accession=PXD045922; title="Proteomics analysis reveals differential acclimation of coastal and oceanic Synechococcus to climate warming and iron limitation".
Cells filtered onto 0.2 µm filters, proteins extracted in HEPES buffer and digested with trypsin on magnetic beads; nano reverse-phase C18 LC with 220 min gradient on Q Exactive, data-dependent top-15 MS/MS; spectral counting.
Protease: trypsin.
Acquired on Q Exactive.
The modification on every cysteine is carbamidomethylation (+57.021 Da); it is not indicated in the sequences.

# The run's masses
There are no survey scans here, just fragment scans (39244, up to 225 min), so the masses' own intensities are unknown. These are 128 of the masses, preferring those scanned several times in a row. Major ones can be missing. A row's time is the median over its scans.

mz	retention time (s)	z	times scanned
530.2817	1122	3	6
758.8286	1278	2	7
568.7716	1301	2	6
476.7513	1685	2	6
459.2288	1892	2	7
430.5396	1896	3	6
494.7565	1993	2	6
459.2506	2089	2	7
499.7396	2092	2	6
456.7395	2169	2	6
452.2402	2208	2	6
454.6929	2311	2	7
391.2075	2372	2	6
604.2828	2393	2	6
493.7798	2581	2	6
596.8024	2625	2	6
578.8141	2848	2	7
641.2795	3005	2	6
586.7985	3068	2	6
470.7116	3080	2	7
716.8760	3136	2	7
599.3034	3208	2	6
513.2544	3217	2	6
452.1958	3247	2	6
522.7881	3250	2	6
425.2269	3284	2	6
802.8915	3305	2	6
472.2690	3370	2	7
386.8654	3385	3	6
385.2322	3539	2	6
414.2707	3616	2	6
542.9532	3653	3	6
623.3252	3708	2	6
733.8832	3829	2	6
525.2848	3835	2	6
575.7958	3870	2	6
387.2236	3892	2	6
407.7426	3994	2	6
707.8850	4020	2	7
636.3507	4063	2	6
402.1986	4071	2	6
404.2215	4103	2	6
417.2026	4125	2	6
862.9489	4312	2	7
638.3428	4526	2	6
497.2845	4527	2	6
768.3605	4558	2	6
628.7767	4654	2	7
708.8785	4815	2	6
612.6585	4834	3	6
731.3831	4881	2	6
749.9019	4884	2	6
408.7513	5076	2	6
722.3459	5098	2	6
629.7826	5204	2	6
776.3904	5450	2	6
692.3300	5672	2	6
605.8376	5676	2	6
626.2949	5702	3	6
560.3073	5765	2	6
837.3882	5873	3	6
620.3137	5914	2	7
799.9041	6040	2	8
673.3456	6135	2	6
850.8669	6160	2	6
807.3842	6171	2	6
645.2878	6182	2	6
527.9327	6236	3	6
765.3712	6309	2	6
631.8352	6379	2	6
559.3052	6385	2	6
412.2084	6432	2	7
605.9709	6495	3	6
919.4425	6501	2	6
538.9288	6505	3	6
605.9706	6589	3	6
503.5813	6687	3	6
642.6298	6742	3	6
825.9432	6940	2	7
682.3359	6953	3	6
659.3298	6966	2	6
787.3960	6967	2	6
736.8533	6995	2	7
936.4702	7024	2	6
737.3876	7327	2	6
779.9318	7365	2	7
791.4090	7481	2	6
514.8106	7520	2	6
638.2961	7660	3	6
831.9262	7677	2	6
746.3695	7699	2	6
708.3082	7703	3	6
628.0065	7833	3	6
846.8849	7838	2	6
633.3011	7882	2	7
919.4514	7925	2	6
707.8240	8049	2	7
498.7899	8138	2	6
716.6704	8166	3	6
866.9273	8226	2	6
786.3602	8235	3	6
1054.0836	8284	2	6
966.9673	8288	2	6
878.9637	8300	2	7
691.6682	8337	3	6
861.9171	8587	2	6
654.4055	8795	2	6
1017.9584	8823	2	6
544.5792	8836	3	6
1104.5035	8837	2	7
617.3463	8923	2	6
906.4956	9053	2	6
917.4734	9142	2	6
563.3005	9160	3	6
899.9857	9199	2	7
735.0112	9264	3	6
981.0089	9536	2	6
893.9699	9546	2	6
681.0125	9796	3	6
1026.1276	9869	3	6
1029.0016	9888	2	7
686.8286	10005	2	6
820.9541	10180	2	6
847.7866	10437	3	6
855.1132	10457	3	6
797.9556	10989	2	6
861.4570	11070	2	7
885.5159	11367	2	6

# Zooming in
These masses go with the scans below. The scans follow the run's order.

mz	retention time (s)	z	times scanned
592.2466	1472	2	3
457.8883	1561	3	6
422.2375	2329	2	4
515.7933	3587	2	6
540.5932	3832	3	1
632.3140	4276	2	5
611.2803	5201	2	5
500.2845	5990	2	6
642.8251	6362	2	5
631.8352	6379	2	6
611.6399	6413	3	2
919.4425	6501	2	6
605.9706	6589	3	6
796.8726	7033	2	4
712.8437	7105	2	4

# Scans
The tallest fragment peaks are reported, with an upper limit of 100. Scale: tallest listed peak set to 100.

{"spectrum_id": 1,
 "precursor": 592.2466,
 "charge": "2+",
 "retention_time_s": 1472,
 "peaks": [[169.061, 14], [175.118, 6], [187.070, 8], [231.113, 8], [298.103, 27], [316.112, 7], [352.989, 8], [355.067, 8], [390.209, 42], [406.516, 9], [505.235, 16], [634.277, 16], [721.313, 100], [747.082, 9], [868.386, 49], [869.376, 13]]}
Labelled peaks: y1 +R at 175.118, y3 +QS at 390.209, y4 +D at 505.235, y5 +E at 634.277, y6 +S at 721.313, y7 +F at 868.386, b2 +EG at 187.070, b3 +E at 316.112, b2-18 at 169.061, b3-18 at 298.103
Best candidate: EGEFSEDQSR
Certainty: 99%

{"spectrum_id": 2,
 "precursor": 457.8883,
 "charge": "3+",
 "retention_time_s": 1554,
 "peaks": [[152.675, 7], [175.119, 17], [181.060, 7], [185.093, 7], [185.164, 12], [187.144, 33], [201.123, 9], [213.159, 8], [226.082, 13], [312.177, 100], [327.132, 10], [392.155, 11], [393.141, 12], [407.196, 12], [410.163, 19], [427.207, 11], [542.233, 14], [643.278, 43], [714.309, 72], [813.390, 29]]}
Labelled peaks: y1 +R at 175.119, y2 +H at 312.177, y3 +D at 427.207, y4 +D at 542.233, y5 +T at 643.278, y6 +A at 714.309, y7 +V at 813.390, y7^2 at 407.196, b2-18 at 226.082, b3-18 at 327.132, internal IV-28 at 185.164, internal IV at 213.159
Best candidate: ENTTIVATDDHR
Certainty: 99%

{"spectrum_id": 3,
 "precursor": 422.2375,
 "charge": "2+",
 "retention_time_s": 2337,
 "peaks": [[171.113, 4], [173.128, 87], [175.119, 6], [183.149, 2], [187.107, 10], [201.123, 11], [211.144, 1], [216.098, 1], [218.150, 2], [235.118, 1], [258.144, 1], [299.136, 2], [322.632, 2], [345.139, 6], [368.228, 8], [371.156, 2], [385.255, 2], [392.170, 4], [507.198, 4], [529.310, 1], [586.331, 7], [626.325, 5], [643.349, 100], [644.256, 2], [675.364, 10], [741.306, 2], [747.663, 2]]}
Labelled peaks: y1 +R at 175.119, y3 +PL at 385.255, y5 +GS at 529.310, y6 +G at 586.331, y7 +G at 643.349, b2 +SI at 201.123, b3 +G at 258.144, y3-17 at 368.228, y7-17 at 626.325, a2 at 173.128, internal IG at 171.113, internal PL-28 at 183.149, internal PL at 211.144, internal GGSP at 299.136
Best candidate: SIGGGSPLR
Certainty: 99%

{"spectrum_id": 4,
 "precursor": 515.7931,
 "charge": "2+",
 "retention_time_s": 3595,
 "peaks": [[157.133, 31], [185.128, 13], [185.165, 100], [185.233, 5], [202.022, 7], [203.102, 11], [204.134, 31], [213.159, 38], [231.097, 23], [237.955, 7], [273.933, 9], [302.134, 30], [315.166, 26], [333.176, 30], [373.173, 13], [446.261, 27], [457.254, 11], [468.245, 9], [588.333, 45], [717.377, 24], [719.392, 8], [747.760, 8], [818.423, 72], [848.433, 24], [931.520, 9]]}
Labelled peaks: y2 +GK at 204.134, y3 +E at 333.176, y4 +I at 446.261, y6 +AA at 588.333, y7 +E at 717.377, y8 +T at 818.423, b2 +VL at 213.159, y3-18 at 315.166, y9-18^2 at 457.254, a2 at 185.165, internal AI-28 at 157.133, internal AI at 185.128, internal TE-28 at 203.102, internal TE at 231.097, internal TEA at 302.134, internal TEAA at 373.173
Best candidate: VLTEAAIEGK
Certainty: 99%

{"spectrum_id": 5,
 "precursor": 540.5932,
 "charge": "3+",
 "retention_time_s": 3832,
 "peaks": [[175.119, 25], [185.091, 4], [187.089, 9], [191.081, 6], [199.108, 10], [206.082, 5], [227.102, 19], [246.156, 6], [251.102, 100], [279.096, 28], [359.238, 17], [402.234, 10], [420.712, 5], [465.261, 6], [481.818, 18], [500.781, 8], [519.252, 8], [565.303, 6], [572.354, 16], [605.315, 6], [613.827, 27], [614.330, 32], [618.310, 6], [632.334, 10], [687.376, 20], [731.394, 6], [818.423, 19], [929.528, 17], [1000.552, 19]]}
Labelled peaks: y1 +R at 175.119, y2 +A at 246.156, y3 +L at 359.238, y5 +NV at 572.354, y6 +D at 687.376, y8 +NK at 929.528, y8^2 at 465.261, y9 +A at 1000.552, y9^2 at 500.781, y10^2 +E at 565.303, y11^2 +P at 613.827, b2 +DY at 279.096, y11-17^2 at 605.315, a2 at 251.102, internal PE-28 at 199.108, internal PE at 227.102, y11^2 iso1 at 614.330
Best candidate: DYDPEANKDNVLAR
Certainty: 99%

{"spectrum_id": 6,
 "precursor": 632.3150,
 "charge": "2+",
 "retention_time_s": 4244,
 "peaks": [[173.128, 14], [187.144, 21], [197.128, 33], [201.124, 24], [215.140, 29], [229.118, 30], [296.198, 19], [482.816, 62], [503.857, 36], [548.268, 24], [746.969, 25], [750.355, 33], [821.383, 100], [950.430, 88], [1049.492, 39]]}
Labelled peaks: y5 at 548.268, y7 +MA at 750.355, y8 +A at 821.383, y9 +E at 950.430, y10 +V at 1049.492, b2 +IT at 215.140, b2-18 at 197.128, b3-18 at 296.198, a2 at 187.144, internal TV-28 at 173.128, internal TV at 201.124, internal VE at 229.118
Best candidate: ITVEAMATQGDK
Certainty: 90%

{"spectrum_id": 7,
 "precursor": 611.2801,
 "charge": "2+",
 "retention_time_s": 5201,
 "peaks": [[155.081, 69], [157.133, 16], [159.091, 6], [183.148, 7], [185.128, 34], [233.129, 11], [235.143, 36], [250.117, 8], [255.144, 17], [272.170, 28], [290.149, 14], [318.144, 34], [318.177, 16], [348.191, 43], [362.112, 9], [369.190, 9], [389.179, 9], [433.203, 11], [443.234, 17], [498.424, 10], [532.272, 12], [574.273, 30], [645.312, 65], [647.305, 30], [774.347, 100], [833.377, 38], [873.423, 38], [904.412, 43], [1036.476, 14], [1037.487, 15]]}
Labelled peaks: y3 +GNK at 318.177, y4 +D at 433.203, y5 +V at 532.272, y6 +D at 647.305, y7 +W at 833.377, y8 +A at 904.412, b2 +GP at 155.081, b3 +Y at 318.144, b4 +A at 389.179, a3 at 290.149, W immonium at 159.091
Best candidate: GPYAWDVDGNK
Certainty: 99%

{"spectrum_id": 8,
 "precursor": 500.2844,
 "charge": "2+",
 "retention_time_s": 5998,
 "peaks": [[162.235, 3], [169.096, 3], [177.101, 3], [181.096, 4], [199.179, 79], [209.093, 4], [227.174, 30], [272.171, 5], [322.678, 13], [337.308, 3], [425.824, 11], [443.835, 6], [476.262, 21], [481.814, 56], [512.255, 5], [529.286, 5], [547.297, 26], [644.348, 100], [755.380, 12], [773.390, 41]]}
Labelled peaks: y2 +RP at 272.171, y4 +GF at 476.262, y5 +A at 547.297, y6 +P at 644.348, y6^2 at 322.678, y7 +E at 773.390, b2 +LI at 227.174, y7-18 at 755.380, a2 at 199.179, internal PA at 169.096, internal PAGFR at 529.286
Best candidate: LIEPAGFRP
Certainty: 99%

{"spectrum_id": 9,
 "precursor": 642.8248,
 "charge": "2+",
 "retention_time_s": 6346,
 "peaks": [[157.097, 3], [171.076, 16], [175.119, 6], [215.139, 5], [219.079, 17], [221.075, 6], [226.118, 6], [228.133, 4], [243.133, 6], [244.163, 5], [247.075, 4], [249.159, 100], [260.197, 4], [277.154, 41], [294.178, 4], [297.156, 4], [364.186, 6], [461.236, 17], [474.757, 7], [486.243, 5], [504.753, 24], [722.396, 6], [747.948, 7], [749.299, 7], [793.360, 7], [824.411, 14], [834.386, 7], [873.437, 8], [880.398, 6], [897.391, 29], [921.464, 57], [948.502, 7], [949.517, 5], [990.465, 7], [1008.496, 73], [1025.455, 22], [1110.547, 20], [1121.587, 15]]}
Labelled peaks: y2 +IK at 260.197, y7 at 824.411, y8 +P at 921.464, y9 +S at 1008.496, y9^2 at 504.753, y10 +L at 1121.587, b2 +YL at 277.154, b3 +S at 364.186, b4 +P at 461.236, b8 at 897.391, b9 +Q at 1025.455, a2 at 249.159
Best candidate: YLSPGELDQIK + a sodium ion in place of a proton (+21.982 Da) (site open)
Certainty: 90%

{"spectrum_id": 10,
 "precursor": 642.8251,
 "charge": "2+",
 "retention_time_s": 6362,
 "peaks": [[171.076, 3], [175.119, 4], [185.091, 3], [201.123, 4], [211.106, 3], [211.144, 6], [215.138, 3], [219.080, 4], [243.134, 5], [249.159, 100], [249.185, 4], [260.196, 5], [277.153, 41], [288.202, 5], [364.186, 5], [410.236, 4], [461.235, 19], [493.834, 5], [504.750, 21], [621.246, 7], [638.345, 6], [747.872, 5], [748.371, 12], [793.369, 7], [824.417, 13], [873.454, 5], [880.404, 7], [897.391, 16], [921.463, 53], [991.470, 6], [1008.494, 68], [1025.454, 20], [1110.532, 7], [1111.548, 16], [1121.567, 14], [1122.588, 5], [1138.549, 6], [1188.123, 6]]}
Same precursor as scan 9 and at about the same time. A modification may sit on another residue here, which would move the fragments between the two sites. Shared peaks include that scan's b8, b9, y2, y7, y8, y9, y9^2 and y10.
Labelled peaks: y2 +IK at 260.196, y5 +LD(na)Q at 638.345, y7 +GE at 824.417, y8 +P at 921.463, y9 +S at 1008.494, y9^2 at 504.750, y10 +L at 1121.567, b2 +YL at 277.153, b3 +S at 364.186, b4 +P at 461.235, b8 at 897.391, b9 +Q at 1025.454, y9-17 at 991.470, a2 at 249.159, internal SP at 185.091, internal LS at 201.123, internal EL-28 at 215.138, internal EL at 243.134
Best candidate: YLSPGELDQIK, carrying a sodium ion in place of a proton (+21.982 Da) at an undetermined site
Certainty: 90%

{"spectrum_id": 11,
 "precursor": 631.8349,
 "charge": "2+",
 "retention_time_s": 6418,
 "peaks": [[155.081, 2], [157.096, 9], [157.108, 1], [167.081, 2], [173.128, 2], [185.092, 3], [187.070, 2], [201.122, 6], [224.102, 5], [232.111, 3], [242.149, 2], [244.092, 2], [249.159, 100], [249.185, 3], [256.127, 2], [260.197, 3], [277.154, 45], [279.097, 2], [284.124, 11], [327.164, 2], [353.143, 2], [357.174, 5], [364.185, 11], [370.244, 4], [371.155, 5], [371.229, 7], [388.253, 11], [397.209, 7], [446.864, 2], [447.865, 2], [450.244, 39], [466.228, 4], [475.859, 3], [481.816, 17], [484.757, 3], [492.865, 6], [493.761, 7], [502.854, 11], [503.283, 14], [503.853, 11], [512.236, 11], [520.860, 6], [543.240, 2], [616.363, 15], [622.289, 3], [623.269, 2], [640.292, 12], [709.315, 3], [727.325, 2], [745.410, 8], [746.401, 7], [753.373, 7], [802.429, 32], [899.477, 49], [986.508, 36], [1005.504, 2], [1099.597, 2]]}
Compared with scan 9, the neutral mass is about 21.98 Da lighter. Shared peaks include that scan's b2, b3 and y2. Moved by the same mass, divided by the ion's charge: scan 9's y7 to 802.429, y8 to 899.477, y9 to 986.508, y9^2 to 493.761, y10 to 1099.597.
Labelled peaks: y2 +IK at 260.197, y3 +Q at 388.253, y4 +D at 503.283, y5 +L at 616.363, y6 +E at 745.410, y7 +G at 802.429, y8 +P at 899.477, y8^2 at 450.244, y9 +S at 986.508, y9^2 at 493.761, y10 +L at 1099.597, b2 +YL at 277.154, b3 +S at 364.185, y3-18 at 370.244, y3-17 at 371.229, y9-18^2 at 484.757, a2 at 249.159, internal PG at 155.081, internal SP-28 at 157.096, internal SP-18 at 167.081, internal LS-28 at 173.128, internal SP at 185.092, internal GE at 187.070, internal LS at 201.122, internal QI at 242.149, internal DQ at 244.092, internal PGE at 284.124, internal LDQ at 357.174, internal SPGE at 371.155, internal PGEL at 397.209, internal PGELD at 512.236, internal PGELDQ at 640.292
Best candidate: YLSPGELDQIK
Certainty: 99%

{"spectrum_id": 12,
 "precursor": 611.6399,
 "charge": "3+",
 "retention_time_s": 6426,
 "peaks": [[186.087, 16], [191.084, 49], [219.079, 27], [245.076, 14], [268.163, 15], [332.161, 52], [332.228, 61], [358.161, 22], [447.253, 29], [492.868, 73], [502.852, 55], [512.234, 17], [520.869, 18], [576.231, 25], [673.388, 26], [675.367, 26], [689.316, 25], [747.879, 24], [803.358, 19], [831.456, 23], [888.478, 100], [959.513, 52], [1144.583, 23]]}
Labelled peaks: y3 +GKK at 332.228, y4 +D at 447.253, y6 +EV at 675.367, y8 +GV at 831.456, y9 +G at 888.478, y10 +A at 959.513, y12 +NA at 1144.583, b2 +M(ox)A at 219.079, b3 +I at 332.161, b5 +DE at 576.231, b6 +I at 689.316, b7 +N at 803.358, b3-64 at 268.163, b5-64 at 512.234, a2 at 191.084, internal NA at 186.087, internal DE at 245.076, internal IDE at 358.161
Best candidate: M(ox)AIDEINAAGGVEVDGKK
Certainty: 99%

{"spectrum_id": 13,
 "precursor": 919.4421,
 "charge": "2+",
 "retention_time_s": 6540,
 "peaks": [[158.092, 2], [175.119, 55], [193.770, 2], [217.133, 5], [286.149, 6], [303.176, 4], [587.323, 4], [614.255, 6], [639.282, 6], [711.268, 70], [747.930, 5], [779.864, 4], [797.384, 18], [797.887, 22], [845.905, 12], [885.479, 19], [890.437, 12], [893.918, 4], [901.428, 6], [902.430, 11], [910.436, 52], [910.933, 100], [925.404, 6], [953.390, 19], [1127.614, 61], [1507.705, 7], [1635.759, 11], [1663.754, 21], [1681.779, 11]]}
Labelled peaks: y1 +R at 175.119, y2 +Q at 303.176, y5 +GNI at 587.323, y8 +AVQ at 885.479, y10 +LE at 1127.614, y14^2 at 797.384, y15^2 +P at 845.905, b6 at 711.268, b8 +LE at 953.390, b15 at 1663.754, y1-17 at 158.092, y2-17 at 286.149, a2 at 217.133, a8 at 925.404, a15 at 1635.759, p-18^2 at 910.436, p-17^2 at 910.933, y14^2 iso1 at 797.887
Best candidate: FPSQNDLEAVQGNIQR and a sodium ion in place of a proton (+21.982 Da), position not fixed by the fragments
Certainty: 40%

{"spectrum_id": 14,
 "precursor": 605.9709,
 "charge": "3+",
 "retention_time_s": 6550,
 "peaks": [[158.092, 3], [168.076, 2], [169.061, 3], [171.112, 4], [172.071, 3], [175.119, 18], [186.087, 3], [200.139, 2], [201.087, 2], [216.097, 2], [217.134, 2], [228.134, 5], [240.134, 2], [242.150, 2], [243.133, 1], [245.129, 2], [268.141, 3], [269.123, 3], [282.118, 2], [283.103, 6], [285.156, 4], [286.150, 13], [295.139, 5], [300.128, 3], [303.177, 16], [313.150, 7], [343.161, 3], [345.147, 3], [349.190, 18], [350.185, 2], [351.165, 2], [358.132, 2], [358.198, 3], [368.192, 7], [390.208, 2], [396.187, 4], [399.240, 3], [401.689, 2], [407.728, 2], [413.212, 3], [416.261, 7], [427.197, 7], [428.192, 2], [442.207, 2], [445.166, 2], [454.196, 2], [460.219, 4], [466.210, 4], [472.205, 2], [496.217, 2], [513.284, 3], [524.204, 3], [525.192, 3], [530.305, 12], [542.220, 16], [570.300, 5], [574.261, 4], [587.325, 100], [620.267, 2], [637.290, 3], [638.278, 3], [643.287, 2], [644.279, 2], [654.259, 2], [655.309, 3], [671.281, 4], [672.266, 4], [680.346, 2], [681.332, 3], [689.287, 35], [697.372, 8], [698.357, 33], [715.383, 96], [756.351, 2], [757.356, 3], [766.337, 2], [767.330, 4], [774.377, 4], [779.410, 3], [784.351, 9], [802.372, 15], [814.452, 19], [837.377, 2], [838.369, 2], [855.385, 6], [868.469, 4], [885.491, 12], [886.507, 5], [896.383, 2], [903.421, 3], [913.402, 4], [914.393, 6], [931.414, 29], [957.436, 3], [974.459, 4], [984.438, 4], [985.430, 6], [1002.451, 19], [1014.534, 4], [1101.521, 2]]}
Labelled peaks: y1 +R at 175.119, y2 +Q at 303.177, y3 +I at 416.261, y4 +N at 530.305, y5 +G at 587.325, y6 +Q at 715.383, y6^2 at 358.198, y7 +V at 814.452, y7^2 at 407.728, y8 +A at 885.491, y9 +E at 1014.534, b2 +FP at 245.129, b4 +SQ at 460.219, b5 +N at 574.261, b6 +D at 689.287, b7 +L at 802.372, b8 +E at 931.414, b9 +A at 1002.451, b10 +V at 1101.521, y1-17 at 158.092, y2-17 at 286.150, y5-17 at 570.300, y6-17 at 698.357, y8-17 at 868.469, b4-18 at 442.207, b6-18 at 671.281, b6-17 at 672.266, b8-18 at 913.402, b8-17 at 914.393, b9-18 at 984.438, b9-17 at 985.430, a2 at 217.134, a7 at 774.377, a8 at 903.421, a9 at 974.459, internal AV at 171.112, internal GN at 172.071, internal QG at 186.087, internal VQ-28 at 200.139, internal EA at 201.087, internal SQ at 216.097, internal VQ at 228.134, internal IQ at 242.150, internal LE at 243.133, internal VQG at 285.156, internal PSQ-18 at 295.139, internal QGN at 300.128, internal PSQ at 313.150, internal NDL at 343.161, internal QND at 358.132, internal QGNI at 413.212, internal SQND at 445.166, internal NDLE at 472.205, internal PSQND at 542.220
Best candidate: FPSQNDLEAVQGNIQR
Certainty: 98%

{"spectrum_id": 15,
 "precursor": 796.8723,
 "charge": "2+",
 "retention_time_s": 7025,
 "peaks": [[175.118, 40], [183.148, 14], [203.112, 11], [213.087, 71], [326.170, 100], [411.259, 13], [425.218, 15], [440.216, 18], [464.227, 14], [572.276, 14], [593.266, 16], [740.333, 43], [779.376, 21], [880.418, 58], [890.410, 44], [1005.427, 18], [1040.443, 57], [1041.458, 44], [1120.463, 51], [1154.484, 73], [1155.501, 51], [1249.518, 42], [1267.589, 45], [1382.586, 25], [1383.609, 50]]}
Labelled peaks: y1 +R at 175.118, y4 +SAM at 464.227, y5 +E at 593.266, y7 +SV at 779.376, y8 +T at 880.418, y9 +C at 1040.443, y10 +N at 1154.484, y11 +L at 1267.589, y12 +D at 1382.586, y13^2 +P at 740.333, b3 +LPD at 326.170, a2 at 183.148, internal PD at 213.087
Best candidate: LPDLNCTSVESAMR
Certainty: 99%

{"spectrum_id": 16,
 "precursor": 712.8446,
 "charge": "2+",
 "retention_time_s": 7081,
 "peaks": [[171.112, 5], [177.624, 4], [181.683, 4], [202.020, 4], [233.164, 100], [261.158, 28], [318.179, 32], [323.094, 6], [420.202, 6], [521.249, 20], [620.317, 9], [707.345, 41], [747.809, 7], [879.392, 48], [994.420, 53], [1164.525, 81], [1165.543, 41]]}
Labelled peaks: y3 +MNR at 420.202, y4 +T at 521.249, y5 +V at 620.317, y6 +S at 707.345, y8 +GD at 879.392, y9 +D at 994.420, y11 +GL at 1164.525, b2 +FI at 261.158, b3 +G at 318.179, a2 at 233.164, internal IG at 171.112
Best candidate: FIGLDGDSVTMNR
Certainty: 99%

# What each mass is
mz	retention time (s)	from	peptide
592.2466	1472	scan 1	EGEFSEDQSR
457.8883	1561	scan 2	ENTTIVATDDHR
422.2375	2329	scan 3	SIGGGSPLR
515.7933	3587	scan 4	VLTEAAIEGK
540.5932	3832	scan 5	DYDPEANKDNVLAR
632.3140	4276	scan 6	ITVEAMATQGDK
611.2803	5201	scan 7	GPYAWDVDGNK
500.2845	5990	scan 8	LIEPAGFRP
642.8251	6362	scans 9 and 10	YLSPGELDQIK, carrying a sodium ion in place of a proton (+21.982 Da) at an undetermined site
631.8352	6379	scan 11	YLSPGELDQIK
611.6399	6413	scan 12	M(ox)AIDEINAAGGVEVDGKK
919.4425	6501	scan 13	FPSQNDLEAVQGNIQR + a sodium ion in place of a proton (+21.982 Da) (site open) (only a guess)
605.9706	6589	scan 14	FPSQNDLEAVQGNIQR
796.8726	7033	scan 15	LPDLNCTSVESAMR
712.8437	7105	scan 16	FIGLDGDSVTMNR